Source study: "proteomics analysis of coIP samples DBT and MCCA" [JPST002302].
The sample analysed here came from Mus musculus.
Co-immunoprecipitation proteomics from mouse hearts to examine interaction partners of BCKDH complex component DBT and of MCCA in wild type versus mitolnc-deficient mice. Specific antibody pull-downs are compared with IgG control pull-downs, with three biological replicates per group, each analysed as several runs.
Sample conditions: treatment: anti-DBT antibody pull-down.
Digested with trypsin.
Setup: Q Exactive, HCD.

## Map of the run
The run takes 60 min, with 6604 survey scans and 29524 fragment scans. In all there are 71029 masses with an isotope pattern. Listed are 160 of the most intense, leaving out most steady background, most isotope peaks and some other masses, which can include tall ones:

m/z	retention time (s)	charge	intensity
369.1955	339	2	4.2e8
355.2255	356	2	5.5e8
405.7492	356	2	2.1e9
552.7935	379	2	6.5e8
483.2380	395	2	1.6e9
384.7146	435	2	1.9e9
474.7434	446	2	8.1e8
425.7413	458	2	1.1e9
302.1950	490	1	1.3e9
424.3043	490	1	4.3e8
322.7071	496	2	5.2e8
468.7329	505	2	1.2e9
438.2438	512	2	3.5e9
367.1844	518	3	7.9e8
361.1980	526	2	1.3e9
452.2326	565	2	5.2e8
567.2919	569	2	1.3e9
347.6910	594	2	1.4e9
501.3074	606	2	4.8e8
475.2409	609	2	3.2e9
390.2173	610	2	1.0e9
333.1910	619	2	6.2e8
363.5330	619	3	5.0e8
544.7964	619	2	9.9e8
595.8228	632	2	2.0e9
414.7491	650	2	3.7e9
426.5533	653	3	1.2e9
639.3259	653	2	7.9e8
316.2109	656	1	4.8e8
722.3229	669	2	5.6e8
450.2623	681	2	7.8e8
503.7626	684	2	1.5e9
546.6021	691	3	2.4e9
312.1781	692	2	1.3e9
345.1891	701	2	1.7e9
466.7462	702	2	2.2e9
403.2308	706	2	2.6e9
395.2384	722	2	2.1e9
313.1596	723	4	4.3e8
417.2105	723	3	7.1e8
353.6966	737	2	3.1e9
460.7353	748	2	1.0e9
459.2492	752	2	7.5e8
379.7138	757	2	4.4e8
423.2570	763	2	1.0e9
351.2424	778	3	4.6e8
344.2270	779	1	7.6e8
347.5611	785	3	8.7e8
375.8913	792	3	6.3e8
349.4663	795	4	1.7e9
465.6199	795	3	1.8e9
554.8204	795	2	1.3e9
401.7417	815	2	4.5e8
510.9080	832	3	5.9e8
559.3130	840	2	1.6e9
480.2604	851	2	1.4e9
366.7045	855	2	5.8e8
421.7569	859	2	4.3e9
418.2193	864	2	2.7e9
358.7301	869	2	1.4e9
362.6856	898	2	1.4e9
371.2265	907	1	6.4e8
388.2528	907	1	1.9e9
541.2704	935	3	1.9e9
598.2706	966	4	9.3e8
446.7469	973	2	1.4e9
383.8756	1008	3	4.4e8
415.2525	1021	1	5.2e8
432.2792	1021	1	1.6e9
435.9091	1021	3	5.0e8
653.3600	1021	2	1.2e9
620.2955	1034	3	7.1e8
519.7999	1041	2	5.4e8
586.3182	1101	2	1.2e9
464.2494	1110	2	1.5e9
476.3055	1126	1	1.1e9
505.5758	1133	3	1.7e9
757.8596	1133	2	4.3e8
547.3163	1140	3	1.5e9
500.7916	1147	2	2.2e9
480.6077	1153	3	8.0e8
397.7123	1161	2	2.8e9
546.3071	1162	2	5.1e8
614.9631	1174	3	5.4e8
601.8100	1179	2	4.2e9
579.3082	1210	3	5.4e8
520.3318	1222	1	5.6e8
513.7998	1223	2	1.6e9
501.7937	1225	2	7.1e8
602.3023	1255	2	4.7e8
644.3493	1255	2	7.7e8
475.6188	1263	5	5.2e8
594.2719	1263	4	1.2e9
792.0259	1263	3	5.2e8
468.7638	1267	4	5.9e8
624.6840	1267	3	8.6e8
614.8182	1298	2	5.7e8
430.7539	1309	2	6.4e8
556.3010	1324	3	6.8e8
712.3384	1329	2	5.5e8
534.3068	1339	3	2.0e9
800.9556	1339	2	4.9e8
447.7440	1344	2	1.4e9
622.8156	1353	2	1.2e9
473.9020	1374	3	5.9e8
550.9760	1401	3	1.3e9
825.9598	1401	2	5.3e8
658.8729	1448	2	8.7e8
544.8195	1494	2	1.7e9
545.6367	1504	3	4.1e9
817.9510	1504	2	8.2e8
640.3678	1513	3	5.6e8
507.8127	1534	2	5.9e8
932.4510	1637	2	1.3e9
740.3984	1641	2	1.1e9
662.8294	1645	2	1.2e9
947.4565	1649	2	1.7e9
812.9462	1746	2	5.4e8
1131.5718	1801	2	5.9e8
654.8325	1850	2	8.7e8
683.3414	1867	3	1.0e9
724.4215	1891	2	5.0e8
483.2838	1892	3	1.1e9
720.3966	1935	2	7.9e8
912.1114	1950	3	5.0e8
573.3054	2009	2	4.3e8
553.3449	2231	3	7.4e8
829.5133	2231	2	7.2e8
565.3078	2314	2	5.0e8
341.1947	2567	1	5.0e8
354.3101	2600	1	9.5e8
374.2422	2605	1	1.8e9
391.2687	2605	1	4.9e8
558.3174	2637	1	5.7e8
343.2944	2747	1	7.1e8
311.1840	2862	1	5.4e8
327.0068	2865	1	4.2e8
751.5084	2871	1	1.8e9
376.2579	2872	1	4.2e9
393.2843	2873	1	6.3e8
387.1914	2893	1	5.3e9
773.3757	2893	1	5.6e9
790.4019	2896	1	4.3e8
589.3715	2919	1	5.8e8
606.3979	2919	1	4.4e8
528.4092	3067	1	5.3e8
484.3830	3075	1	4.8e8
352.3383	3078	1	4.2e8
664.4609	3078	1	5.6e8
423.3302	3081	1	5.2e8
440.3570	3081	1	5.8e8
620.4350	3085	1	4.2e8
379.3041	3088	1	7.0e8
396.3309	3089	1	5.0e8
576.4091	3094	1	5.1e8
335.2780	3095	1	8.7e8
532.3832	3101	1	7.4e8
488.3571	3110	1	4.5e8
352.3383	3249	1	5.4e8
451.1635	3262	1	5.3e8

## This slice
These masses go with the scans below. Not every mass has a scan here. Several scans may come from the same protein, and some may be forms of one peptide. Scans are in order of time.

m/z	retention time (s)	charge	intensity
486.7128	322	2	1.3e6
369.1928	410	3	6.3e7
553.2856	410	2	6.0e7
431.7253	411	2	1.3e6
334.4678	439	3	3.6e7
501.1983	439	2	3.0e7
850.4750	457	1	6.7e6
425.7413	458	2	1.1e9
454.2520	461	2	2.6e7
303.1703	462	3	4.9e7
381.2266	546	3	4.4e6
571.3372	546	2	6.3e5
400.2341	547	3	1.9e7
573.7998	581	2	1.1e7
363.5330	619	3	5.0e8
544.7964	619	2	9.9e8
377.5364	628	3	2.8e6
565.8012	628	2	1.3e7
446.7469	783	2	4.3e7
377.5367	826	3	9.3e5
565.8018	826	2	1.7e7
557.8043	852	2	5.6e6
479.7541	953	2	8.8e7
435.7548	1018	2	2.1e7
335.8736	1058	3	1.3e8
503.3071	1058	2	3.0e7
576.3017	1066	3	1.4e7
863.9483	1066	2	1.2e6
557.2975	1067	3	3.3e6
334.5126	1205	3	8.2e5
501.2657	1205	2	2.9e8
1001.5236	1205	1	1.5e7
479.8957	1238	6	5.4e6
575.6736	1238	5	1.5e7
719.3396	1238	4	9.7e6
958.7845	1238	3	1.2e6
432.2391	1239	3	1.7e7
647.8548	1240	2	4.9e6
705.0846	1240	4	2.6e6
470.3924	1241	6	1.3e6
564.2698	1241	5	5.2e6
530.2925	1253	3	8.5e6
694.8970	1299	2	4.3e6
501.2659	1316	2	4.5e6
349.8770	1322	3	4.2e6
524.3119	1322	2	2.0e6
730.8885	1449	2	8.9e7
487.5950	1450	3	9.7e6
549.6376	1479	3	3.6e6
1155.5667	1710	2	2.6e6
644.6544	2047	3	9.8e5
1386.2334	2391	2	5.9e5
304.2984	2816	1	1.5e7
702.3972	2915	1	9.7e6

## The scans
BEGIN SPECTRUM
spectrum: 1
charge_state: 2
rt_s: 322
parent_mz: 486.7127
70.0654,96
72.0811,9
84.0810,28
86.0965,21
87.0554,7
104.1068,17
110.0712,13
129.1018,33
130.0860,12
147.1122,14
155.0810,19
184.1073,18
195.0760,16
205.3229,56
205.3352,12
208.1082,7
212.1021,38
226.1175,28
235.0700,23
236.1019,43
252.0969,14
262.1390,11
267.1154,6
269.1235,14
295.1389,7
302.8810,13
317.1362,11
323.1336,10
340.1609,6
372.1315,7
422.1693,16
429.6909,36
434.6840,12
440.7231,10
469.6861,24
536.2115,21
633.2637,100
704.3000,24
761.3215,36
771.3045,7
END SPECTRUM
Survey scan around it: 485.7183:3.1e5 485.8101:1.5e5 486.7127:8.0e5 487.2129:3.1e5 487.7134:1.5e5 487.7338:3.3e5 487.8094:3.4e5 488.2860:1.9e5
Interpretation: NPGAPNC[Carbamidomethyl]DK
Confidence: 99%
Fragment annotation:
mz,ion
70.0654,immonium P
84.0810,immonium K-NH3
87.0554,a1
129.1018,y1-H2O
130.0860,y1-NH3
147.1122,y1
155.0810,internal-PG
184.1073,a2
195.0760,b2-NH3
212.1021,b2
226.1175,internal-PGA
252.0969,b3-NH3
262.1390,y2
269.1235,b3
317.1362,y5^2
323.1336,b4-NH3
340.1609,b4
372.1315,internal-PNC[Carbamidomethyl]
422.1693,y3
429.6909,y8^2
536.2115,y4
633.2637,y5
704.3000,y6
761.3215,y7

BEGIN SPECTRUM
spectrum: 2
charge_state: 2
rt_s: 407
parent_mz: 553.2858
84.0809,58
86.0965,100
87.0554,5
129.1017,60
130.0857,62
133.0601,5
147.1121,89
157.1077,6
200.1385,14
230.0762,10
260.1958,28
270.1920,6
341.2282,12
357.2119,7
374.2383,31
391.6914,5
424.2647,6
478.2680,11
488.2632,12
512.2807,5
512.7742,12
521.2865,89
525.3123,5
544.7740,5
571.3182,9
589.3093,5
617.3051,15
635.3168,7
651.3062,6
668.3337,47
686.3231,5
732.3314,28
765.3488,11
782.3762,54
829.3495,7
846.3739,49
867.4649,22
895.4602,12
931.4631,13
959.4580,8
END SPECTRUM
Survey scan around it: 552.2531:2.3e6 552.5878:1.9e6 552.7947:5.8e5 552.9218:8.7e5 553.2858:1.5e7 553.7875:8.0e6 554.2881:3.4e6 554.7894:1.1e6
Interpretation: RLAM[Oxidation]EN[Deamidated]NIK
Confidence: 99%
Fragment annotation:
mz,ion
84.0809,immonium K-NH3
86.0965,immonium L/I
87.0554,immonium N
129.1017,y1-H2O
130.0857,y1-NH3
147.1121,y1
230.0762,internal-N[Deamidated]N
260.1958,y2
270.1920,b2
341.2282,b3
357.2119,y3-NH3
374.2383,y3
424.2647,b4-CH4SO
488.2632,b4
521.2865,p-CH4SO^2
544.7740,p-NH3^2
589.3093,a5
617.3051,b5
668.3337,b6-CH4SO
732.3314,b6
765.3488,y6
782.3762,b7-CH4SO
829.3495,b7-NH3
846.3739,b7
895.4602,b8-CH4SO
931.4631,a8
959.4580,b8

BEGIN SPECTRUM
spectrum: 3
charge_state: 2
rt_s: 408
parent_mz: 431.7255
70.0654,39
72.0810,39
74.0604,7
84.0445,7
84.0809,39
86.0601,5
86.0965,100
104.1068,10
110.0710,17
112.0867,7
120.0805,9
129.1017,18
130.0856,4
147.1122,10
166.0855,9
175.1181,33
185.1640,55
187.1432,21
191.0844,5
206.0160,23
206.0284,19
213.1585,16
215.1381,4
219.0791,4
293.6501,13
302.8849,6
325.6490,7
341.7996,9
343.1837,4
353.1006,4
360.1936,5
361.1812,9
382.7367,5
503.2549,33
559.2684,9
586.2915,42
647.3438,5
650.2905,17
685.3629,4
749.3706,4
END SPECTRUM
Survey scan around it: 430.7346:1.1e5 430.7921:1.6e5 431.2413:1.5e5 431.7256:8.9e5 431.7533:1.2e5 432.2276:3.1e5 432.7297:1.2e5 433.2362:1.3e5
Interpretation: LVM[Oxidation]AAAN[Deamidated]R
Confidence: 98%
Fragment annotation:
mz,ion
72.0810,immonium V
86.0965,immonium L/I
112.0867,immonium R-NH3
175.1181,y1
185.1640,a2
191.0844,internal-M[Oxidation]A-CO
213.1585,b2
219.0791,internal-M[Oxidation]A
293.6501,y6-CH4SO^2
325.6490,y6^2
360.1936,b3
361.1812,y3
503.2549,y5
586.2915,y6-CH4SO
650.2905,y6
685.3629,y7-CH4SO

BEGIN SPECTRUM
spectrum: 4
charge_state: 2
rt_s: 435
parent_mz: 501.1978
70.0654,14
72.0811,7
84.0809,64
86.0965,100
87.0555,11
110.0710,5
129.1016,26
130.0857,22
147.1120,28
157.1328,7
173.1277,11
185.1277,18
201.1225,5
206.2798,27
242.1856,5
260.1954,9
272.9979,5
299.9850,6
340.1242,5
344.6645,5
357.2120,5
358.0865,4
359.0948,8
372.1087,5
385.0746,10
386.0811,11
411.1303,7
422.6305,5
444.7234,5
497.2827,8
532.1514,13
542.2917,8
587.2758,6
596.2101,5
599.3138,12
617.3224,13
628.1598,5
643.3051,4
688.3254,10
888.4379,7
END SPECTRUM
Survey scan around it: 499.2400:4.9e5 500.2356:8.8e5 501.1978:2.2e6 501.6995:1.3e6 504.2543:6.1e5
Compared with scan 2, this peptide measures about 104.18 Da lighter. Recurring here: that scan's y1 and y2. Shifted by that mass: that scan's b6 to 628.1598 (b5 here).
Interpretation: LAM[Oxidation]ENNIK plus an iron(III) ion in place of three protons (+52.911 Da), site not determined
Confidence: 90%
Fragment annotation:
mz,ion
84.0809,immonium K-NH3
86.0965,immonium L/I
87.0555,immonium N
129.1016,y1-H2O
130.0857,y1-NH3
147.1120,y1
157.1328,a2
185.1277,b2
242.1856,y2-H2O
260.1954,y2
357.2120,y3-NH3
628.1598,b5

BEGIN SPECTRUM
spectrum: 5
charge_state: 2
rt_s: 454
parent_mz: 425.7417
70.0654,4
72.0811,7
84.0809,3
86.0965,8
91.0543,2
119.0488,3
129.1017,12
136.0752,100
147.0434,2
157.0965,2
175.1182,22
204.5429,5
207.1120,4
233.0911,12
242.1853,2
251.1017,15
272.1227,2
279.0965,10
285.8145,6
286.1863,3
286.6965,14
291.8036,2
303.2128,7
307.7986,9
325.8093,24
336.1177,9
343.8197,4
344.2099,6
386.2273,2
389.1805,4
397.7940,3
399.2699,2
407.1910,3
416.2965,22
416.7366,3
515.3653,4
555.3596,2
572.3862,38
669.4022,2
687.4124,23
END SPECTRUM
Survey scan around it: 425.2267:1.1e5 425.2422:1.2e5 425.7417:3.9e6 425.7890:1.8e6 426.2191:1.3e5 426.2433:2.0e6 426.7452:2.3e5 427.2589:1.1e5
Interpretation: YDGVIKR
Confidence: 99%
Fragment annotation:
mz,ion
72.0811,immonium V
84.0809,immonium K-NH3
86.0965,immonium L/I
129.1017,internal-GV-CO
136.0752,immonium Y
157.0965,internal-GV
175.1182,y1
242.1853,internal-IK
251.1017,a2
272.1227,internal-DGV
279.0965,b2
286.1863,y2-NH3
286.6965,y5^2
303.2128,y2
336.1177,b3
344.2099,y6^2
399.2699,y3-NH3
416.2965,y3
416.7366,p-H2O^2
515.3653,y4
555.3596,y5-NH3
572.3862,y5
669.4022,y6-H2O
687.4124,y6

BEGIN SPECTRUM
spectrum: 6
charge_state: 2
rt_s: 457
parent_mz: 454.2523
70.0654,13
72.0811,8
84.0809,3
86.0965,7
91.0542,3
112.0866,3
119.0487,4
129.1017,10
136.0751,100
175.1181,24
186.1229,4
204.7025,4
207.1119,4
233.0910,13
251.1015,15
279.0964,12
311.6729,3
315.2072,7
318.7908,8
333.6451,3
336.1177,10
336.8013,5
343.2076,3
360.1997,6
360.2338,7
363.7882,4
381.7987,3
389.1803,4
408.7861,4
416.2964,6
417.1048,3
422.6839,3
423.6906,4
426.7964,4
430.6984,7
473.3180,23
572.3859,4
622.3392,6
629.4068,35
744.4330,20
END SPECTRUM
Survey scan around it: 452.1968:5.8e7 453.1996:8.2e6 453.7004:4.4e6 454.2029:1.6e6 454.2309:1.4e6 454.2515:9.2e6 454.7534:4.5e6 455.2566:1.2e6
Compared with scan 5, the neutral mass is about 57.02 Da heavier. Recurring here: scan 5's b2, b3 and y1. Moved by the same mass, divided by the ion's charge: scan 5's y2 to 360.2338, y3 to 473.3180, y4 to 572.3859, y5 to 629.4068, y5^2 to 315.2072.
Interpretation: YDGVIK[Carbamidomethyl]R
Confidence: 90%
Fragment annotation:
mz,ion
72.0811,immonium V
86.0965,immonium L/I
112.0866,immonium R-NH3
136.0751,immonium Y
175.1181,y1
251.1015,a2
279.0964,b2
315.2072,y5^2
336.1177,b3
343.2076,y2-NH3
360.2338,y2
473.3180,y3
572.3859,y4
629.4068,y5
744.4330,y6

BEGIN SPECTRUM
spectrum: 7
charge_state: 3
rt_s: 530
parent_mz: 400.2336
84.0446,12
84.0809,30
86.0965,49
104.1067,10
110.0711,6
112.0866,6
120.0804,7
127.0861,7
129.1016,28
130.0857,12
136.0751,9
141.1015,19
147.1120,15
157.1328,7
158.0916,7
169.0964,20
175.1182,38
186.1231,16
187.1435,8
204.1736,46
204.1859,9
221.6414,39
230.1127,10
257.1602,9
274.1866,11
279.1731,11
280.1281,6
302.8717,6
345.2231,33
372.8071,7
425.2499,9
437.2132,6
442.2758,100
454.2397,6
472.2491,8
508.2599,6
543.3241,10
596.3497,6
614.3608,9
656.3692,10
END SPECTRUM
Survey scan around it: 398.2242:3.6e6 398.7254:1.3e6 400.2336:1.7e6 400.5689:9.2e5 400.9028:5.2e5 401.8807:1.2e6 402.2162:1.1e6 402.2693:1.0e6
Interpretation: GQK[Carbamidomethyl]TLATPAVR
Confidence: 70%
Fragment annotation:
mz,ion
84.0446,immonium Q-NH3
86.0965,immonium L/I
112.0866,immonium R-NH3
141.1015,internal-PA-CO
158.0916,a2
169.0964,internal-PA
175.1182,y1
221.6414,y4^2
257.1602,y2-NH3
274.1866,y2
345.2231,y3
425.2499,y4-NH3
442.2758,y4
454.2397,b4-H2O
472.2491,b4
543.3241,y5
596.3497,y6-H2O
614.3608,y6
656.3692,b6

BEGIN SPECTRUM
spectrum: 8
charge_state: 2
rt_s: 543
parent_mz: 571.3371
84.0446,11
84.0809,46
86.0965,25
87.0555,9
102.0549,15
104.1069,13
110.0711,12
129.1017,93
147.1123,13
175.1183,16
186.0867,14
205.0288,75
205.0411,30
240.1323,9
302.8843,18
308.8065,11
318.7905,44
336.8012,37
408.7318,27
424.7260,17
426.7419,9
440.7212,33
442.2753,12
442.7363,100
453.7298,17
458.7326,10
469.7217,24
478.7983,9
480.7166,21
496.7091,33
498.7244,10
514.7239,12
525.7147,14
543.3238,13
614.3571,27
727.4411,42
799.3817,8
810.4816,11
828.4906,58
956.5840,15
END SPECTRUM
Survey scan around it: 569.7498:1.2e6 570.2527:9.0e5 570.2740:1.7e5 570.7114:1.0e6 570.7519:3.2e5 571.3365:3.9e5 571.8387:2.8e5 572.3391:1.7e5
Interpretation: GQKTLATPAVR
Confidence: 99%
Fragment annotation:
mz,ion
84.0446,immonium Q-NH3
84.0809,immonium K-NH3
86.0965,immonium L/I
175.1183,y1
186.0867,b2
442.2753,y4
478.7983,y9^2
543.3238,y5
614.3571,y6
727.4411,y7
810.4816,y8-H2O
828.4906,y8
956.5840,y9

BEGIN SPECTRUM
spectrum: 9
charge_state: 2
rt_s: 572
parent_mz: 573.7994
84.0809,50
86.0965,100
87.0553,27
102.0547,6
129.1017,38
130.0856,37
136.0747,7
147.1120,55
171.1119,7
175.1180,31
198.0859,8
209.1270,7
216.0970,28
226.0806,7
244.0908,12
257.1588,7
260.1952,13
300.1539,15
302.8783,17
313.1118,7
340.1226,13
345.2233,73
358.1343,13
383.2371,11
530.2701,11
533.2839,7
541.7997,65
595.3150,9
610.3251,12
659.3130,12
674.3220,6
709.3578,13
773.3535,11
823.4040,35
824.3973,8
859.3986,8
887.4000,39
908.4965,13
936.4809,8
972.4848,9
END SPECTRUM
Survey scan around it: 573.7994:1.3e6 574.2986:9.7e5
Compared with scan 2, the neutral mass is about 41.03 Da heavier. Recurring here: scan 2's y1 and y2. Moved by the same mass: scan 2's b6 to 773.3535, b7 to 887.4000.
Interpretation: [Acetyl]-RLAM[Oxidation]ENNIK
Confidence: 80%
Fragment annotation:
mz,ion
84.0809,immonium K-NH3
86.0965,immonium L/I
87.0553,immonium N
102.0547,immonium E
129.1017,y1-H2O
130.0856,y1-NH3
147.1120,y1
260.1952,y2
300.1539,y5-H2O^2
340.1226,internal-ENN-H2O
358.1343,internal-ENN
383.2371,b3
530.2701,b4
541.7997,p-CH4SO^2
595.3150,b5-CH4SO
659.3130,b5
709.3578,b6-CH4SO
773.3535,b6
823.4040,b7-CH4SO
859.3986,a7
887.4000,b7
936.4809,b8-CH4SO

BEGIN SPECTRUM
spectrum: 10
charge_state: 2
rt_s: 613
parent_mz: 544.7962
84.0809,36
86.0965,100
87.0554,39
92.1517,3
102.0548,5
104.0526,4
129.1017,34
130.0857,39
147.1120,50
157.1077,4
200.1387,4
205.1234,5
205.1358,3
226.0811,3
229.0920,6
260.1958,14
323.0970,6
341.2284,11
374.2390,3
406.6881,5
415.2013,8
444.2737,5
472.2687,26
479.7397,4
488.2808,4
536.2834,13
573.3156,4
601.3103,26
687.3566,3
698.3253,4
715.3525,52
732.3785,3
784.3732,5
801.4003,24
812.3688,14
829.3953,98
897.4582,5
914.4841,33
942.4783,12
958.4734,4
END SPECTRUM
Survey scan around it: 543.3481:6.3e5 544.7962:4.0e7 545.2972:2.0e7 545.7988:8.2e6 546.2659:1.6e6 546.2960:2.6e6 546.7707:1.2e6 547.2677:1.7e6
Against scan 2, the neutral mass is about 16.98 Da lighter. The peaks in common include that scan's b3, y1, y2 and y3. Moved by the same mass: that scan's b6 to 715.3525, b7 to 829.3953, b8 to 942.4783.
Interpretation: RLAMENNIK
Confidence: 99%
Fragment annotation:
mz,ion
84.0809,immonium K-NH3
86.0965,immonium L/I
87.0554,immonium N
102.0548,immonium E
104.0526,immonium M
129.1017,y1-H2O
130.0857,y1-NH3
147.1120,y1
229.0920,internal-NN
260.1958,y2
341.2284,b3
374.2390,y3
406.6881,b7-NH3^2
415.2013,b7^2
444.2737,a4
472.2687,b4
488.2808,y4
536.2834,p-NH3^2
573.3156,a5
601.3103,b5
687.3566,a6
698.3253,b6-NH3
715.3525,b6
801.4003,a7
812.3688,b7-NH3
829.3953,b7
914.4841,a8
942.4783,b8

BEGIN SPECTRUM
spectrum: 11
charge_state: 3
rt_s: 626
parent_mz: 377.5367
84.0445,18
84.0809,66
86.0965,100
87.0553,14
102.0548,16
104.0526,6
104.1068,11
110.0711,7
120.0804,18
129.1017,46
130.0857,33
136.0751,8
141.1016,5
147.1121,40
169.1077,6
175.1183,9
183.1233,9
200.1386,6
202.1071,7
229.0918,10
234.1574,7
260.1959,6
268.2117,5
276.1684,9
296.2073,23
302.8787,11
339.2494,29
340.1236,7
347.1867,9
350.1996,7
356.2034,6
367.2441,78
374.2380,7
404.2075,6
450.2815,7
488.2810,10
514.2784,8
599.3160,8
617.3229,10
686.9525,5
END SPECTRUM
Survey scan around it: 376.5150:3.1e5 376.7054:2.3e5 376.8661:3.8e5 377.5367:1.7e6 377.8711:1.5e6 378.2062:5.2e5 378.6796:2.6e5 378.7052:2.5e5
Relative to scan 2, the neutral mass is about 25.03 Da heavier. The peaks in common include scan 2's y1, y2 and y3.
Interpretation: [Delta:H(2)C(2)]-RLAM[Oxidation]ENNIK
Confidence: 90%
Fragment annotation:
mz,ion
84.0445,immonium E-H2O
84.0809,immonium K-NH3
86.0965,immonium L/I
87.0553,immonium N
102.0548,immonium E
104.0526,immonium M
129.1017,y1-H2O
130.0857,y1-NH3
147.1121,y1
175.1183,b3-H2O^2
183.1233,b1
229.0918,internal-NN
260.1959,y2
268.2117,a2
296.2073,b2
339.2494,a3
356.2034,p-CH4SO^3
367.2441,b3
374.2380,y3
450.2815,b4-CH4SO
488.2810,y4
514.2784,b4
599.3160,y5-H2O
617.3229,y5

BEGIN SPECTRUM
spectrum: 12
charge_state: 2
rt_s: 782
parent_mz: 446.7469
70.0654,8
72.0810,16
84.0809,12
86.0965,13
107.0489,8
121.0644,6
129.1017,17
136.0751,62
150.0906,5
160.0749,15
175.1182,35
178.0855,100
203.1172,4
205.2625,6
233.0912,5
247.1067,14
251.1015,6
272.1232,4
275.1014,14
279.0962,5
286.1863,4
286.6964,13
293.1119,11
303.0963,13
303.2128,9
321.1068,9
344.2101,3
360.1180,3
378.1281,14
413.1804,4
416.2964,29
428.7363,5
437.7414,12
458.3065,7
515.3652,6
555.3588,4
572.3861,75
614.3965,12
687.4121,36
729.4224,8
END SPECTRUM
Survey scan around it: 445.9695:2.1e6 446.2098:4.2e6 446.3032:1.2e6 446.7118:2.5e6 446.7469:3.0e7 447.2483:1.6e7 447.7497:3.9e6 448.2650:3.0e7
Compared with scan 5, this peptide measures about 42.01 Da heavier. The peaks in common include scan 5's y1, y2, y3, y4, y5, y5^2, y6 and y6^2. Shifted by that mass: scan 5's b2 to 321.1068, b3 to 378.1281.
Interpretation: [Acetyl]-YDGVIKR
Confidence: 85%
Fragment annotation:
mz,ion
72.0810,immonium V
84.0809,immonium K-NH3
86.0965,immonium L/I
136.0751,immonium Y
175.1182,y1
178.0855,a1
272.1232,internal-DGV
286.1863,y2-NH3
286.6964,y5^2
293.1119,a2
303.0963,b2-H2O
303.2128,y2
321.1068,b2
344.2101,y6^2
360.1180,b3-H2O
378.1281,b3
416.2964,y3
437.7414,p-H2O^2
515.3652,y4
555.3588,y5-NH3
572.3861,y5
687.4121,y6

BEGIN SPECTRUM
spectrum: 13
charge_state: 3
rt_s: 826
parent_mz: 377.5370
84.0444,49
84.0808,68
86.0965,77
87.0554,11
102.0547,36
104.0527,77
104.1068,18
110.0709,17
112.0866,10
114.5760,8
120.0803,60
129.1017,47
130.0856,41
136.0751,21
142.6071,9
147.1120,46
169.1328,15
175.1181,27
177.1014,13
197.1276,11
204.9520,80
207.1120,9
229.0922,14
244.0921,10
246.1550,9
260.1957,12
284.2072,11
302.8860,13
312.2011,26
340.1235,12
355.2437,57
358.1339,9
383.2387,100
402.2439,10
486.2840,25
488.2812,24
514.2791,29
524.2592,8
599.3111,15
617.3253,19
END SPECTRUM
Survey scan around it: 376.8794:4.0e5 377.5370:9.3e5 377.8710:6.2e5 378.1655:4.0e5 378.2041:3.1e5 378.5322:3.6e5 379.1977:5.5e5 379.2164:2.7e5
Compared with scan 10, the neutral mass is about 42.01 Da heavier. Shared peaks include scan 10's y1, y2 and y4. Shifted by that mass: scan 10's b3 to 383.2387, b4 to 514.2791.
Interpretation: [Acetyl]-RLAMENNIK
Confidence: 85%
Fragment annotation:
mz,ion
84.0444,immonium E-H2O
84.0808,immonium K-NH3
86.0965,immonium L/I
87.0554,immonium N
102.0547,immonium E
104.0527,immonium M
112.0866,immonium R-NH3
129.1017,y1-H2O
130.0856,y1-NH3
147.1120,y1
229.0922,internal-NN
244.0921,internal-EN
260.1957,y2
284.2072,a2
312.2011,b2
340.1235,internal-ENN-H2O
355.2437,a3
358.1339,internal-ENN
383.2387,b3
486.2840,a4
488.2812,y4
514.2791,b4
599.3111,y5-H2O
617.3253,y5

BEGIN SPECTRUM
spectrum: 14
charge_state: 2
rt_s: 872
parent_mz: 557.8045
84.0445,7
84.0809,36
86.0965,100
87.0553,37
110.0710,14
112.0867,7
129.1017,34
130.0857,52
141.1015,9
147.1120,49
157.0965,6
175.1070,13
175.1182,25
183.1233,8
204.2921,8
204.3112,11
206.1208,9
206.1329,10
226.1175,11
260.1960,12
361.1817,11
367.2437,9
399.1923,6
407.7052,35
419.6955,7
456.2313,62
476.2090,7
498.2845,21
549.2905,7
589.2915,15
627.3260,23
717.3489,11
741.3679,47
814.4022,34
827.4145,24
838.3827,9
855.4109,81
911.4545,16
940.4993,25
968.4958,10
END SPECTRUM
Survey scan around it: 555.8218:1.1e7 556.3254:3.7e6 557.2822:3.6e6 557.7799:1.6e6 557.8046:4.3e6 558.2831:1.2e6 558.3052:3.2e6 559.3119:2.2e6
Against scan 11, this peptide measures about 15.99 Da lighter. Recurring here: scan 11's b1, b3, y1 and y2. Moved by the same mass: that scan's b4 to 498.2845.
Interpretation: [Delta:H(2)C(2)]-RLAMENNIK
Confidence: 80%
Fragment annotation:
mz,ion
84.0445,immonium E-H2O
84.0809,immonium K-NH3
86.0965,immonium L/I
87.0553,immonium N
112.0867,immonium R-NH3
129.1017,y1-H2O
130.0857,y1-NH3
147.1120,y1
183.1233,b1
260.1960,y2
367.2437,b3
419.6955,b7-NH3^2
498.2845,b4
549.2905,p-NH3^2
627.3260,b5
741.3679,b6
827.4145,a7
838.3827,b7-NH3
855.4109,b7
940.4993,a8
968.4958,b8

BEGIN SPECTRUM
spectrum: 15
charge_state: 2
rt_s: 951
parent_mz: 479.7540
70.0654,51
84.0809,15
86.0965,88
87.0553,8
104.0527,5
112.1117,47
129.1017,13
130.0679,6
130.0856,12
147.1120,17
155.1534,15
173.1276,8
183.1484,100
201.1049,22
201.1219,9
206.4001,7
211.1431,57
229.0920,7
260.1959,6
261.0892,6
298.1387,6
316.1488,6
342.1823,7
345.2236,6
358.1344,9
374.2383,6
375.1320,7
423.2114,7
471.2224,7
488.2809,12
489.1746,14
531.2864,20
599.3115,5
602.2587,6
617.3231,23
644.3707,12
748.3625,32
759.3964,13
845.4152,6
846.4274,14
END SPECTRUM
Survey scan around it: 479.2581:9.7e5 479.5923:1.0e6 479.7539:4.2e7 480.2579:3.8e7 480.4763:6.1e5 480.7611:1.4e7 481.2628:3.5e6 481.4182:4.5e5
Interpretation: unassigned

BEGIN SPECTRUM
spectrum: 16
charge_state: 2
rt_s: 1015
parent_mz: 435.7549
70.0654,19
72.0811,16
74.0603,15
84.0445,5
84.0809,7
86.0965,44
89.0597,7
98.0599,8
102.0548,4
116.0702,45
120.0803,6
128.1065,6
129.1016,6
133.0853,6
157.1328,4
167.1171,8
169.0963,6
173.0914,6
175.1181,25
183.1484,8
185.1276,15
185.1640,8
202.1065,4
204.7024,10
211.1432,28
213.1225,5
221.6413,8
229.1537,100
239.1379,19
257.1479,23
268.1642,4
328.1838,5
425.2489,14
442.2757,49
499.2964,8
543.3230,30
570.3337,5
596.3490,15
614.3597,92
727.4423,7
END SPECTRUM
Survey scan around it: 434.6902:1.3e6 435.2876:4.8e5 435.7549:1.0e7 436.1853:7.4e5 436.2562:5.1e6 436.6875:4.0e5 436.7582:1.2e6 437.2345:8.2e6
Compared with scan 8, the neutral mass is about 271.16 Da lighter. Shared peaks include that scan's y1, y4, y5, y6 and y7.
Interpretation: [Acetyl]-TLATPAVR
Confidence: 85%
Fragment annotation:
mz,ion
70.0654,immonium P
72.0811,immonium V
74.0603,immonium T
86.0965,immonium L/I
116.0702,a1
157.1328,internal-LA-CO
169.0963,internal-PA
173.0914,internal-AT
175.1181,y1
185.1276,internal-LA
221.6413,y4^2
229.1537,a2
239.1379,b2-H2O
257.1479,b2
268.1642,internal-PAV
328.1838,b3
425.2489,y4-NH3
442.2757,y4
543.3230,y5
596.3490,y6-H2O
614.3597,y6
727.4423,y7

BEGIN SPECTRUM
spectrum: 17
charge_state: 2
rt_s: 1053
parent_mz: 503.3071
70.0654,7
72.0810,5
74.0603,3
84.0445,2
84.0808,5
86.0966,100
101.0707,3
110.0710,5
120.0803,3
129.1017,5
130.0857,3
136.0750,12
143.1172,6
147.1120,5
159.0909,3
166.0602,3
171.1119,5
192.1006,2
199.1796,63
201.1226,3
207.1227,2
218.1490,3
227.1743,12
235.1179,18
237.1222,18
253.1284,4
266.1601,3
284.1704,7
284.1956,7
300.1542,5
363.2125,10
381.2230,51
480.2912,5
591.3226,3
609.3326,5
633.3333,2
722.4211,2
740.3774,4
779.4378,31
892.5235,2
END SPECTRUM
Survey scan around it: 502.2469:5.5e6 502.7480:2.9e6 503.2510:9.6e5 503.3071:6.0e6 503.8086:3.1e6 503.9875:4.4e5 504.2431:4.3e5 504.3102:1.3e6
Interpretation: LIGIEVPHK
Confidence: 99%
Fragment annotation:
mz,ion
70.0654,immonium P
72.0810,immonium V
84.0445,immonium E-H2O
84.0808,immonium K-NH3
86.0966,immonium L/I
110.0710,immonium H
129.1017,y1-H2O
130.0857,y1-NH3
143.1172,internal-IG-CO
147.1120,y1
171.1119,internal-IG
199.1796,a2
207.1227,internal-PH-CO
227.1743,b2
235.1179,internal-PH
266.1601,y2-H2O
284.1704,y2
284.1956,b3
300.1542,internal-GIE
363.2125,y3-H2O
381.2230,y3
480.2912,y4
591.3226,y5-H2O
609.3326,y5
722.4211,y6
779.4378,y7
892.5235,y8

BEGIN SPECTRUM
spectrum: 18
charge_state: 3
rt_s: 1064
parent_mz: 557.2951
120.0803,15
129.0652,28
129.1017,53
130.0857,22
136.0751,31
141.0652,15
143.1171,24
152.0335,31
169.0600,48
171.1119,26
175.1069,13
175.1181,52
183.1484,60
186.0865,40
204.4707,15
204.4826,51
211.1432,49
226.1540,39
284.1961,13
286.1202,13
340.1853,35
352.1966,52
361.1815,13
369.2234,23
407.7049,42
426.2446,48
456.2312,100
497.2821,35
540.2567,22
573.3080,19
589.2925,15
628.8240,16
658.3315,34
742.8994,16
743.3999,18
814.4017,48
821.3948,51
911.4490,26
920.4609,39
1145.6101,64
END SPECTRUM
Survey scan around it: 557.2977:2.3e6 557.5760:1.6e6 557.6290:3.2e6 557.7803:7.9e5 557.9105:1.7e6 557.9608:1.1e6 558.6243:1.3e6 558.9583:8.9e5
Interpretation: GQPLEPKVYTMGPPR
Confidence: 99%
Fragment annotation:
mz,ion
136.0751,immonium Y
169.0600,b2-NH3
175.1181,y1
183.1484,internal-PL-CO
186.0865,b2
211.1432,internal-PL
226.1540,internal-PK
286.1202,internal-MGP
340.1853,internal-PLE
352.1966,y3-NH3
369.2234,y3
426.2446,y4
540.2567,y5-NH3
573.3080,y10^2
628.8240,y11-H2O^2
658.3315,y6
742.8994,y13^2
743.3999,y13^2 13C
821.3948,y7
920.4609,y8
1145.6101,y10

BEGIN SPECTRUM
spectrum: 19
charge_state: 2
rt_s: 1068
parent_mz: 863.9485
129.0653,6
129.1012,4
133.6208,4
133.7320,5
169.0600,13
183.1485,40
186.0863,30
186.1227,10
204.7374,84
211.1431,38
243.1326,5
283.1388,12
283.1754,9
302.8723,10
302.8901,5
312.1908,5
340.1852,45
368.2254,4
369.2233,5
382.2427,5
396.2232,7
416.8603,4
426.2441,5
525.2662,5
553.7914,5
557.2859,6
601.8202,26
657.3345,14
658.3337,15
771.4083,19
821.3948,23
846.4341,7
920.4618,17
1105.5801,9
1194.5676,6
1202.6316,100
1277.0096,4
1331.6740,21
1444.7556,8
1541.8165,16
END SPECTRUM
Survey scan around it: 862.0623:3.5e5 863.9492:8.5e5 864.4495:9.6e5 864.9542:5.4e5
Against scan 18, the neutral mass is about 57.02 Da heavier. The peaks in common include that scan's b2, y3, y4, y6, y7 and y8. Moved by the same mass, divided by the ion's charge: that scan's y10 to 1202.6316, y10^2 to 601.8202, y13^2 to 771.4083.
Interpretation: GQPLEPK[Carbamidomethyl]VYTMGPPR
Confidence: 90%
Fragment annotation:
mz,ion
169.0600,b2-NH3
183.1485,internal-PL-CO
186.0863,b2
211.1431,internal-PL
243.1326,internal-LE
283.1388,b3
283.1754,internal-PK[Carbamidomethyl]
340.1852,internal-PLE
368.2254,a4
369.2233,y3
382.2427,internal-PK[Carbamidomethyl]V
396.2232,b4
426.2441,y4
525.2662,b5
557.2859,y5
601.8202,y10^2
657.3345,y11-H2O^2
658.3337,y6
771.4083,y13^2
821.3948,y7
920.4618,y8
1105.5801,y9
1202.6316,y10
1331.6740,y11
1444.7556,y12
1541.8165,y13

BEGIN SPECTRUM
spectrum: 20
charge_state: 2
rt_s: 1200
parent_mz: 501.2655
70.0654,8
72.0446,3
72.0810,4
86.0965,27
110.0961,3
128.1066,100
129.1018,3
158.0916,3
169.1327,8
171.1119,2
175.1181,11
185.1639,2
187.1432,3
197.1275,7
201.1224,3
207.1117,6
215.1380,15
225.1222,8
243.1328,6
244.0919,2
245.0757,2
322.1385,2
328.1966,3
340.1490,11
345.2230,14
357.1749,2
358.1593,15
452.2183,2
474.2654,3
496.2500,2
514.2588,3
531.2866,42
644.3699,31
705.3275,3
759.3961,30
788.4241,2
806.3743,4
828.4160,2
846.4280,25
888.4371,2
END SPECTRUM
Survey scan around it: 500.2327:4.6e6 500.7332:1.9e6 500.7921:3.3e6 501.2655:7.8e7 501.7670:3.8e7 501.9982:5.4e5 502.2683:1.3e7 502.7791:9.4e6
Interpretation: [Acetyl]-LSDIGEGIR
Confidence: 85%
Fragment annotation:
mz,ion
86.0965,immonium L/I
128.1066,a1
158.0916,y1-NH3
171.1119,internal-IG
175.1181,y1
215.1380,a2
225.1222,b2-H2O
243.1328,b2
244.0919,internal-GEG
328.1966,y3-NH3
340.1490,b3-H2O
345.2230,y3
357.1749,internal-IGEG
358.1593,b3
474.2654,y4
514.2588,y5-NH3
531.2866,y5
644.3699,y6
759.3961,y7
828.4160,y8-H2O
846.4280,y8

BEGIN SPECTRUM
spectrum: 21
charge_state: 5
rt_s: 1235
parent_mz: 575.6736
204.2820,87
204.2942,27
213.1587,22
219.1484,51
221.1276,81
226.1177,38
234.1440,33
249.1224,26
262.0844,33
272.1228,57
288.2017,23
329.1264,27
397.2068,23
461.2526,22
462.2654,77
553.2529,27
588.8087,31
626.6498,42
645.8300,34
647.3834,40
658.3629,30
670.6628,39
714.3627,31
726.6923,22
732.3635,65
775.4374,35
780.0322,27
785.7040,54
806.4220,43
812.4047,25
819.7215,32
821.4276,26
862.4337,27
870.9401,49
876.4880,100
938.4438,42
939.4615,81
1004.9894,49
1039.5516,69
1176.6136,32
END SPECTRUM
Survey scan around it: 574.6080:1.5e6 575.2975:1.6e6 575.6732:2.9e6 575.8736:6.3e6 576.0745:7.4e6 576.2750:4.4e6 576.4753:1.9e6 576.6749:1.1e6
Interpretation: GDVFTC[Carbamidomethyl]SVMHEALHNHYTQK[Carbamidomethyl]SISR
Confidence: 90%
Fragment annotation:
mz,ion
221.1276,internal-FT-CO
249.1224,internal-FT
262.0844,internal-TC[Carbamidomethyl]
272.1228,b3
462.2654,y4
588.8087,y9^2
626.6498,y15^3
645.8300,y10^2
647.3834,y5
714.3627,y11^2
732.3635,y18^3
775.4374,y6
785.7040,y19^3
806.4220,y13^2
862.4337,y14-NH3^2
870.9401,y14^2
876.4880,y7
939.4615,y15^2
1004.9894,y16^2
1039.5516,y8
1176.6136,y9

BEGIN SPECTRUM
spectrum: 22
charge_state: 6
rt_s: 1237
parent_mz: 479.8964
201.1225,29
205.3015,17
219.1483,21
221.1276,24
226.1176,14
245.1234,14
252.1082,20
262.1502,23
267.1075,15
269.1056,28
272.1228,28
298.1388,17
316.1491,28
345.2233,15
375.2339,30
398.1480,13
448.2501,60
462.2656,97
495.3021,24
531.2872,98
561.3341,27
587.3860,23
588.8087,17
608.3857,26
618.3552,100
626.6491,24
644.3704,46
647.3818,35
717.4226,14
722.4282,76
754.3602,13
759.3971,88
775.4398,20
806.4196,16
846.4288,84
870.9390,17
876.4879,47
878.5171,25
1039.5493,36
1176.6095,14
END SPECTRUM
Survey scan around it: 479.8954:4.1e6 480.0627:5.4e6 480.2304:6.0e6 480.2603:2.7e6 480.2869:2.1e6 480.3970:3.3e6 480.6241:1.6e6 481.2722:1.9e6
The same neutral mass as scan 21, in a different charge state and at about the same time. Recurring here: that scan's y6, y7, y8, y9, y9^2, y13^2, y14^2 and y15^3.
Interpretation: GDVFTC[Carbamidomethyl]SVMHEALHNHYTQK[Carbamidomethyl]SISR
Confidence: 90%
Fragment annotation:
mz,ion
245.1234,y2-NH3
262.1502,y2
272.1228,b3
375.2339,y3
398.1480,internal-MHE
462.2656,y4
588.8087,y9^2
626.6491,y15^3
647.3818,y5
775.4398,y6
806.4196,y13^2
870.9390,y14^2
876.4879,y7
1039.5493,y8
1176.6095,y9

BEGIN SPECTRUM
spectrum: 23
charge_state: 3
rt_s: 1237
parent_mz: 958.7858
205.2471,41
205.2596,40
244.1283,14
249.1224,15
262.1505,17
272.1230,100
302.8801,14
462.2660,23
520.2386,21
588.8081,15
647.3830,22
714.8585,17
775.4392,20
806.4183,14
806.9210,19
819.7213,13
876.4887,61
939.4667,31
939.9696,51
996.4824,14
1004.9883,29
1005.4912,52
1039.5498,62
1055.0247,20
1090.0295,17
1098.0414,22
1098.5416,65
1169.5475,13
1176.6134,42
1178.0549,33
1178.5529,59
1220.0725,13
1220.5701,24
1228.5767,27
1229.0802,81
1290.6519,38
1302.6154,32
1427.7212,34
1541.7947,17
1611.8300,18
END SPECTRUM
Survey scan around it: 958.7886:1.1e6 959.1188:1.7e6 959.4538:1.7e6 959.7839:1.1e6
Same neutral mass as scan 22, at another charge and at about the same time. Shared peaks include scan 22's y4, y5, y6, y7, y8, y9, y9^2 and y13^2.
Interpretation: GDVFTC[Carbamidomethyl]SVMHEALHNHYTQK[Carbamidomethyl]SISR
Confidence: 75%
Fragment annotation:
mz,ion
244.1283,a3
249.1224,internal-FT
262.1505,y2
272.1230,b3
462.2660,y4
520.2386,b5
588.8081,y9^2
647.3830,y5
775.4392,y6
806.4183,y13^2
806.9210,y13^2 13C
876.4887,y7
939.4667,y15^2
939.9696,y15^2 13C
996.4824,y16-NH3^2
1004.9883,y16^2
1005.4912,y16^2 13C
1039.5498,y8
1098.0414,y18^2
1169.5475,y19-NH3^2
1176.6134,y9
1178.0549,y19^2
1178.5529,y19^2 13C
1220.0725,y20-NH3^2
1220.5701,y20-NH3^2 13C
1228.5767,y20^2
1290.6519,y10
1427.7212,y11
1611.8300,y13

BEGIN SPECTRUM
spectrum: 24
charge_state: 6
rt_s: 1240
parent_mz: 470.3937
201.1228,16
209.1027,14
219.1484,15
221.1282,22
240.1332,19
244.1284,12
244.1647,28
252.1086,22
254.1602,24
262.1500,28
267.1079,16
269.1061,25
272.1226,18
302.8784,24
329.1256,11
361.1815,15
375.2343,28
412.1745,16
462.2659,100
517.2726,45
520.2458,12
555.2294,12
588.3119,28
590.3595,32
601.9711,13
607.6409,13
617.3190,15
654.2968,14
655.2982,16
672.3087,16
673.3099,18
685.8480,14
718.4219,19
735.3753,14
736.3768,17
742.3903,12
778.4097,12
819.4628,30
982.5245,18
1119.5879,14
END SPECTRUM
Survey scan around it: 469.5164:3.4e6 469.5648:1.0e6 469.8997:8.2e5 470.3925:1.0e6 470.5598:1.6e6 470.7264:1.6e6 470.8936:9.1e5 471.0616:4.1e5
Against scan 21, the neutral mass is about 57.01 Da lighter. The peaks in common include scan 21's b3 and y4. Shifted by that mass: scan 21's y5 to 590.3595, y6 to 718.4219, y7 to 819.4628, y8 to 982.5245, y9 to 1119.5879.
Interpretation: GDVFTC[Carbamidomethyl]SVMHEALHNHYTQKSISR
Confidence: 99%
Fragment annotation:
mz,ion
201.1228,internal-SI
244.1284,a3
252.1086,internal-HN
262.1500,y2
267.1079,internal-HE
269.1061,internal-MH
272.1226,b3
375.2343,y3
462.2659,y4
590.3595,y5
607.6409,y15^3
617.3190,y10^2
685.8480,y11^2
718.4219,y6
742.3903,y12^2
819.4628,y7
982.5245,y8
1119.5879,y9

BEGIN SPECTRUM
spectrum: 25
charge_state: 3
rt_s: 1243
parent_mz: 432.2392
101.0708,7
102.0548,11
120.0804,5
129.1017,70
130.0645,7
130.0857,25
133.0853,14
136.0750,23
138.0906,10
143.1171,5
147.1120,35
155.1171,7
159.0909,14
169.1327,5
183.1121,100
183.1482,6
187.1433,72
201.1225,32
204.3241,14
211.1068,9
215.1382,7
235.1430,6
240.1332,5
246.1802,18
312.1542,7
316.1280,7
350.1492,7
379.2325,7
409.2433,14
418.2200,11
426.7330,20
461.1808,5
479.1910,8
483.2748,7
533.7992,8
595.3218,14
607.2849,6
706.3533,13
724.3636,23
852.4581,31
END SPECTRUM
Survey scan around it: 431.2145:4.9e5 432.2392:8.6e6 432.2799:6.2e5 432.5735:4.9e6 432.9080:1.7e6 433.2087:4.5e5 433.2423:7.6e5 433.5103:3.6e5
Interpretation: EVTIKEWYVK
Confidence: 99%
Fragment annotation:
mz,ion
102.0548,a1
129.1017,y1-H2O
130.0857,y1-NH3
136.0750,immonium Y
147.1120,y1
159.0909,immonium W
187.1433,internal-TI-CO
201.1225,a2
211.1068,b2-H2O
215.1382,internal-TI
246.1802,y2
312.1542,b3-H2O
316.1280,internal-EW
350.1492,internal-WY
409.2433,y3
418.2200,y6-NH3^2
426.7330,y6^2
461.1808,internal-EWY-H2O
479.1910,internal-EWY
483.2748,y7^2
533.7992,y8^2
595.3218,y4
607.2849,internal-KEWY
706.3533,y5-H2O
724.3636,y5
852.4581,y6

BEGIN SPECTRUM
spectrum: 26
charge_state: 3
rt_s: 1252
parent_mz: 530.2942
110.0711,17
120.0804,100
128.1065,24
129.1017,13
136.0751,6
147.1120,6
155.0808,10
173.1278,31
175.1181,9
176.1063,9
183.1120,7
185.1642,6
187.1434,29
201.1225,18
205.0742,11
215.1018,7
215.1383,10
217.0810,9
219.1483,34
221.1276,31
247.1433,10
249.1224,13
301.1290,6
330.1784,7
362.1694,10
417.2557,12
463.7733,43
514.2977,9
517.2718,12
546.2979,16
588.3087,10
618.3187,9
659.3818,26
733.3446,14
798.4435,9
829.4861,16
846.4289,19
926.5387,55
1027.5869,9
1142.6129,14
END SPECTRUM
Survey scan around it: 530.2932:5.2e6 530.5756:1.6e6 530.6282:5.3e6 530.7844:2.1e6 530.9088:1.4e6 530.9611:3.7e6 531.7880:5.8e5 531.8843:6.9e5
Interpretation: VTFVDTPGIIENRK
Confidence: 99%
Fragment annotation:
mz,ion
120.0804,immonium F
129.1017,y1-H2O
147.1120,y1
155.0808,internal-PG
173.1278,a2
183.1120,b2-H2O
201.1225,b2
215.1018,internal-VD
217.0810,internal-DT
219.1483,internal-FV-CO
221.1276,internal-TF-CO
247.1433,internal-FV
249.1224,internal-TF
330.1784,b3-H2O
362.1694,internal-FVD
417.2557,y3
463.7733,y8^2
514.2977,y9^2
546.2979,y4
659.3818,y5
829.4861,y7
926.5387,y8
1027.5869,y9
1142.6129,y10

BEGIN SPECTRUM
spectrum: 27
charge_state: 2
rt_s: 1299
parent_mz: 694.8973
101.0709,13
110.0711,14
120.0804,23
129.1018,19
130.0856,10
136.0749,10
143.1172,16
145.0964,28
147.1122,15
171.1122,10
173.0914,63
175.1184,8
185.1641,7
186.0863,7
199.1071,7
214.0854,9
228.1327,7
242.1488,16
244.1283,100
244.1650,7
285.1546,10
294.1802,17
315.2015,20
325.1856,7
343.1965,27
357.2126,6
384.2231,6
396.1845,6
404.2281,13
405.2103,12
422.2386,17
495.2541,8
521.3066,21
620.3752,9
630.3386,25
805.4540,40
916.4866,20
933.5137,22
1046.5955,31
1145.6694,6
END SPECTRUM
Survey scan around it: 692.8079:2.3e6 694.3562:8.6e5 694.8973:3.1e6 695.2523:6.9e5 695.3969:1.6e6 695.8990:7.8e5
Interpretation: TAAVLQGQVVQFK
Confidence: 99%
Fragment annotation:
mz,ion
101.0709,immonium Q
120.0804,immonium F
129.1018,y1-H2O
130.0856,y1-NH3
143.1172,internal-AV-CO
145.0964,a2
147.1122,y1
171.1122,internal-AV
173.0914,b2
186.0863,internal-QG
228.1327,internal-QV
242.1488,internal-LQ
244.1283,b3
285.1546,internal-GQV
294.1802,y2
315.2015,a4
325.1856,b4-H2O
343.1965,b4
384.2231,internal-GQVV
404.2281,y3-H2O
405.2103,y3-NH3
422.2386,y3
521.3066,y4
620.3752,y5
805.4540,y7
916.4866,y8-NH3
933.5137,y8
1046.5955,y9
1145.6694,y10

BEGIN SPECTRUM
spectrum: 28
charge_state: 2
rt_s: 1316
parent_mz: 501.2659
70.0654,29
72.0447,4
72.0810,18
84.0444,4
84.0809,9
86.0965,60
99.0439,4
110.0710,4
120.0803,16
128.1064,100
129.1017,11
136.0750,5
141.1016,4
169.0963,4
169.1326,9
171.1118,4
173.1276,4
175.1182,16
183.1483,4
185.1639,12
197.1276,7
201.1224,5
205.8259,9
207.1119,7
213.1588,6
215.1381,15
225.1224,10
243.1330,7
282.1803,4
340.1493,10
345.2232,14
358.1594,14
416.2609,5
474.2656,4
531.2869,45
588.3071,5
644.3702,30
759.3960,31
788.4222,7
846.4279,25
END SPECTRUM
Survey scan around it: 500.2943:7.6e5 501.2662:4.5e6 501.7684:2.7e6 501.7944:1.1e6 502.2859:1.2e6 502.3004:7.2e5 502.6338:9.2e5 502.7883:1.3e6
The same precursor as scan 20, but 2 min later. Shared peaks include that scan's b3, y1, y3, y4, y5, y6, y7 and y8.
Interpretation: [Acetyl]-LSDIGEGIR
Confidence: 90%
Fragment annotation:
mz,ion
84.0444,immonium E-H2O
86.0965,immonium L/I
128.1064,a1
171.1118,internal-IG
175.1182,y1
215.1381,a2
225.1224,b2-H2O
243.1330,b2
340.1493,b3-H2O
345.2232,y3
358.1594,b3
474.2656,y4
531.2869,y5
644.3702,y6
759.3960,y7
846.4279,y8

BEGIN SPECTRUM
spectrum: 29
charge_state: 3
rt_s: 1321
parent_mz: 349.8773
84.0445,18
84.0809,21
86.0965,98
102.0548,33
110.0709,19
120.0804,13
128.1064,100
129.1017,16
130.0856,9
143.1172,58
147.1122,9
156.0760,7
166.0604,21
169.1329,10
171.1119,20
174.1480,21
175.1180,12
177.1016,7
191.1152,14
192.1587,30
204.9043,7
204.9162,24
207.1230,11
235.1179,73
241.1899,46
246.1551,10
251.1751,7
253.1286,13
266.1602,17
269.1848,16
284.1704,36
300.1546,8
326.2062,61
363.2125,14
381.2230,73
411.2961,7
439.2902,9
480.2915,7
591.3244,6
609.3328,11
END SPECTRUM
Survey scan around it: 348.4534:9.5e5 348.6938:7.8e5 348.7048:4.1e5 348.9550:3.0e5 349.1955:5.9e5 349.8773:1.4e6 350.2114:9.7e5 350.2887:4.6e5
Compared with scan 17, this peptide measures about 42.01 Da heavier. Recurring here: scan 17's y1, y2, y3, y4 and y5. Shifted by that mass: scan 17's b2 to 269.1848, b3 to 326.2062.
Interpretation: [Acetyl]-LIGIEVPHK
Confidence: 90%
Fragment annotation:
mz,ion
84.0445,immonium E-H2O
84.0809,immonium K-NH3
86.0965,immonium L/I
102.0548,immonium E
110.0709,immonium H
128.1064,a1
129.1017,y1-H2O
130.0856,y1-NH3
143.1172,internal-IG-CO
147.1122,y1
171.1119,internal-IG
191.1152,y3^2
207.1230,internal-PH-CO
235.1179,internal-PH
241.1899,a2
251.1751,b2-H2O
266.1602,y2-H2O
269.1848,b2
284.1704,y2
300.1546,internal-GIE
326.2062,b3
363.2125,y3-H2O
381.2230,y3
411.2961,a4
439.2902,b4
480.2915,y4
591.3244,y5-H2O
609.3328,y5

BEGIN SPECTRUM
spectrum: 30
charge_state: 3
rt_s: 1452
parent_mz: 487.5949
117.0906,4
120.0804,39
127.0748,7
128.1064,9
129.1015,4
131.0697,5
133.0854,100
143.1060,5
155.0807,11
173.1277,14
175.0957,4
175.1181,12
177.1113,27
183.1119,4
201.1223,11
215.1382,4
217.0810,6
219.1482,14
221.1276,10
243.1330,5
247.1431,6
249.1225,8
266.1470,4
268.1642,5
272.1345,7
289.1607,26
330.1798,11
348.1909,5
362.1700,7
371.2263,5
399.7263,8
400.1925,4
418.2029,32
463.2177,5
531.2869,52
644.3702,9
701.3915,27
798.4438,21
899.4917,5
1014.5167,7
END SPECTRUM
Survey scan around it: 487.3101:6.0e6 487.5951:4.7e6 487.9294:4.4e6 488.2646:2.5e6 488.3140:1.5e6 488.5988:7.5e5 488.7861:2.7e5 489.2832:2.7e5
Against scan 26, the neutral mass is about 128.10 Da lighter. Recurring here: scan 26's b2. Shifted by that mass: scan 26's y3 to 289.1607 (y2 here), y4 to 418.2029 (y3 here), y5 to 531.2869 (y4 here), y7 to 701.3915 (y6 here), y8 to 798.4438 (y7 here).
Interpretation: VTFVDTPGIIENR
Confidence: 99%
Fragment annotation:
mz,ion
120.0804,immonium F
155.0807,internal-PG
173.1277,a2
175.1181,y1
183.1119,b2-H2O
201.1223,b2
215.1382,internal-IE-CO
217.0810,internal-DT
219.1482,internal-FV-CO
221.1276,internal-TF-CO
243.1330,internal-IE
247.1431,internal-FV
249.1225,internal-TF
266.1470,y4^2
268.1642,internal-PGI
272.1345,y2-NH3
289.1607,y2
330.1798,b3-H2O
348.1909,b3
362.1700,internal-FVD
399.7263,y7^2
400.1925,y3-H2O
418.2029,y3
463.2177,internal-TFVD
531.2869,y4
644.3702,y5
701.3915,y6
798.4438,y7
899.4917,y8
1014.5167,y9

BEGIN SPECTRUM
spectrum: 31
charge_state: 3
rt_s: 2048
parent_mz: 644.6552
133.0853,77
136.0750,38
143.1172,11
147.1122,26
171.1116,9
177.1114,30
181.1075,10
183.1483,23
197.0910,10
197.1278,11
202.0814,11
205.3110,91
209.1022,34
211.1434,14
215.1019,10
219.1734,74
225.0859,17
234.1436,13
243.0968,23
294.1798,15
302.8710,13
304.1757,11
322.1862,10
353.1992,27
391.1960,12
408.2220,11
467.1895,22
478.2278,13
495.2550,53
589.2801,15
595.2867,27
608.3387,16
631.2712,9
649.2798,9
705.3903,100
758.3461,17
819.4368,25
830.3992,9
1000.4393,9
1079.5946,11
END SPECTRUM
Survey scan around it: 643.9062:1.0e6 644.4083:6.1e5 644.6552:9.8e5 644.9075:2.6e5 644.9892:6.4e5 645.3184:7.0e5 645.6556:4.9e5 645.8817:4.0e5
Interpretation: [Acetyl]-EAYKDFFGINPISNFK
Confidence: 85%
Fragment annotation:
mz,ion
136.0750,immonium Y
143.1172,internal-GI-CO
147.1122,y1
171.1116,internal-GI
183.1483,internal-PI-CO
202.0814,internal-SN
211.1434,internal-PI
215.1019,a2
225.0859,b2-H2O
243.0968,b2
294.1798,y2
353.1992,y6^2
391.1960,y3-NH3
408.2220,y3
467.1895,internal-DFFG
478.2278,y4-NH3
495.2550,y4
608.3387,y5
631.2712,b5-H2O
649.2798,b5
705.3903,y6
819.4368,y7
1000.4393,b8

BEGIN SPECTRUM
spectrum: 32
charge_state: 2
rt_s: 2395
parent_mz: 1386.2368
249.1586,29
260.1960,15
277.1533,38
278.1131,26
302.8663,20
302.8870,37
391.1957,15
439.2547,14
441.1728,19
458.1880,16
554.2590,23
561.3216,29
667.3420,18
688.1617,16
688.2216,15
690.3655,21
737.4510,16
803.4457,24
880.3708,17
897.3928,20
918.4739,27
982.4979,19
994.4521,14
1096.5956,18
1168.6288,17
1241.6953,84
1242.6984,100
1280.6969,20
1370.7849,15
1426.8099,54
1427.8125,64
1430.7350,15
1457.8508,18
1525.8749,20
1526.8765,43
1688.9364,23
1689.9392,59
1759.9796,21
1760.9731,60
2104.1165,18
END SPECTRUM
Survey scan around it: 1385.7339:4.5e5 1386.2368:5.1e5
Interpretation: LYYNLDDIAYVGKPLIDIETEALK picked at isotope +2
Confidence: 99%
Fragment annotation:
mz,ion
249.1586,a2
260.1960,y2
277.1533,b2
278.1131,internal-YN
391.1957,internal-YNL
439.2547,internal-PLID
441.1728,internal-YYN
458.1880,internal-NLDD
554.2590,b4
561.3216,y5
667.3420,b5
690.3655,y6
803.4457,y7
880.3708,b7-NH3
897.3928,b7
918.4739,y8
1241.6953,y11
1242.6984,y11 13C
1426.8099,y13
1427.8125,y13 13C
1525.8749,y14
1526.8765,y14 13C
1688.9364,y15
1689.9392,y15 13C
1759.9796,y16
1760.9731,y16 13C

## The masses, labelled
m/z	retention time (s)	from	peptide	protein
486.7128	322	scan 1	NPGAPNC[Carbamidomethyl]DK	Srl
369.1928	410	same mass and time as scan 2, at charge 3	RLAM[Oxidation]EN[Deamidated]NIK	Dbt
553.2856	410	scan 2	RLAM[Oxidation]EN[Deamidated]NIK	Dbt
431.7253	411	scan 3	LVM[Oxidation]AAAN[Deamidated]R	Hadhb
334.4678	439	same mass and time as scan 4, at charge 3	LAM[Oxidation]ENNIK, carrying an iron(III) ion in place of three protons (+52.911 Da) at an undetermined site	Dbt
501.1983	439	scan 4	LAM[Oxidation]ENNIK plus an iron(III) ion in place of three protons (+52.911 Da), site not determined	Dbt
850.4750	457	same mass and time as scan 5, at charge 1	YDGVIKR	Dbt
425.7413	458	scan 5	YDGVIKR	Dbt
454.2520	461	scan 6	YDGVIK[Carbamidomethyl]R	Dbt
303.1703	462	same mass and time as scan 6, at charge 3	YDGVIK[Carbamidomethyl]R	Dbt
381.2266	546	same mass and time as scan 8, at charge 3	GQKTLATPAVR	Dbt
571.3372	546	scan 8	GQKTLATPAVR	Dbt
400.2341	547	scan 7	GQK[Carbamidomethyl]TLATPAVR (uncertain)	Dbt, if the peptide is right
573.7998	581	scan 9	[Acetyl]-RLAM[Oxidation]ENNIK (uncertain)	Dbt, if the peptide is right
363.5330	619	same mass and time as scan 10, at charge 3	RLAMENNIK	Dbt
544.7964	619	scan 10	RLAMENNIK	Dbt
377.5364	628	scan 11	[Delta:H(2)C(2)]-RLAM[Oxidation]ENNIK	Dbt
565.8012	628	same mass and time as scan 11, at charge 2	[Delta:H(2)C(2)]-RLAM[Oxidation]ENNIK	Dbt
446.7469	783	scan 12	[Acetyl]-YDGVIKR	Dbt
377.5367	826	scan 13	[Acetyl]-RLAMENNIK	Dbt
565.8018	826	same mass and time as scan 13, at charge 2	[Acetyl]-RLAMENNIK	Dbt
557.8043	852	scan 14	[Delta:H(2)C(2)]-RLAMENNIK (uncertain)	Dbt, if the peptide is right
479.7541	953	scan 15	unknown	-
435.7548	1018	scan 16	[Acetyl]-TLATPAVR	Dbt
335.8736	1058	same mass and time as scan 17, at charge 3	LIGIEVPHK	Srl
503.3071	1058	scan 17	LIGIEVPHK	Srl
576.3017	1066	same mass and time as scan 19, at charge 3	GQPLEPK[Carbamidomethyl]VYTMGPPR	-
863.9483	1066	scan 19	GQPLEPK[Carbamidomethyl]VYTMGPPR	-
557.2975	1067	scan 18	GQPLEPKVYTMGPPR	-
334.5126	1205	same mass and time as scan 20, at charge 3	[Acetyl]-LSDIGEGIR	Dbt
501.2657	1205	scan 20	[Acetyl]-LSDIGEGIR	Dbt
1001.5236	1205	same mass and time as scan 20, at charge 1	[Acetyl]-LSDIGEGIR	Dbt
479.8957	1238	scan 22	GDVFTC[Carbamidomethyl]SVMHEALHNHYTQK[Carbamidomethyl]SISR	-
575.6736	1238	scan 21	GDVFTC[Carbamidomethyl]SVMHEALHNHYTQK[Carbamidomethyl]SISR	-
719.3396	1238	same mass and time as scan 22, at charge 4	GDVFTC[Carbamidomethyl]SVMHEALHNHYTQK[Carbamidomethyl]SISR	-
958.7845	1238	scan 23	GDVFTC[Carbamidomethyl]SVMHEALHNHYTQK[Carbamidomethyl]SISR (uncertain)	-
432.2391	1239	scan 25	EVTIKEWYVK	Dbt
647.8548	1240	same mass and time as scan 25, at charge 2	EVTIKEWYVK	Dbt
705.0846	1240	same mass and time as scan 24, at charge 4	GDVFTC[Carbamidomethyl]SVMHEALHNHYTQKSISR	-
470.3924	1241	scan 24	GDVFTC[Carbamidomethyl]SVMHEALHNHYTQKSISR	-
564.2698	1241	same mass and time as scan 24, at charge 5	GDVFTC[Carbamidomethyl]SVMHEALHNHYTQKSISR	-
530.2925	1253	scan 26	VTFVDTPGIIENRK	Srl
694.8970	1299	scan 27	TAAVLQGQVVQFK	Dbt
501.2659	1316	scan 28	[Acetyl]-LSDIGEGIR	Dbt
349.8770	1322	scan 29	[Acetyl]-LIGIEVPHK	Srl
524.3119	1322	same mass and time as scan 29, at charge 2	[Acetyl]-LIGIEVPHK	Srl
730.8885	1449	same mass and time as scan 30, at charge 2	VTFVDTPGIIENR	Srl
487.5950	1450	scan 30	VTFVDTPGIIENR	Srl
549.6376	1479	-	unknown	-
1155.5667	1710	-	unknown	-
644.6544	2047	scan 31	[Acetyl]-EAYKDFFGINPISNFK	Srl
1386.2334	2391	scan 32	LYYNLDDIAYVGKPLIDIETEALK picked at isotope +2	Dbt
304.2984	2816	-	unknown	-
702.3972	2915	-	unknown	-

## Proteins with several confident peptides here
- Scans 1, 17, 26, 29, 30 and 31: 5 peptides of Sarcalumenin (Srl, Q7TQ48). These scans cover residues 172-180, 185-198, 398-413 and 450-458 of its 472 residues.
- Scans 2, 4, 5, 6, 8, 10, 11, 12, 13, 16, 20, 25, 27, 28 and 32: 9 peptides of Lipoamide acyltransferase component of branched-chain alpha-keto acid dehydrogenase complex, mitochondrial (Dbt, P53395). These scans cover residues 56-87, 114-144 and 168-187 of its 482 residues. Scans 7, 9 and 14 may belong here too.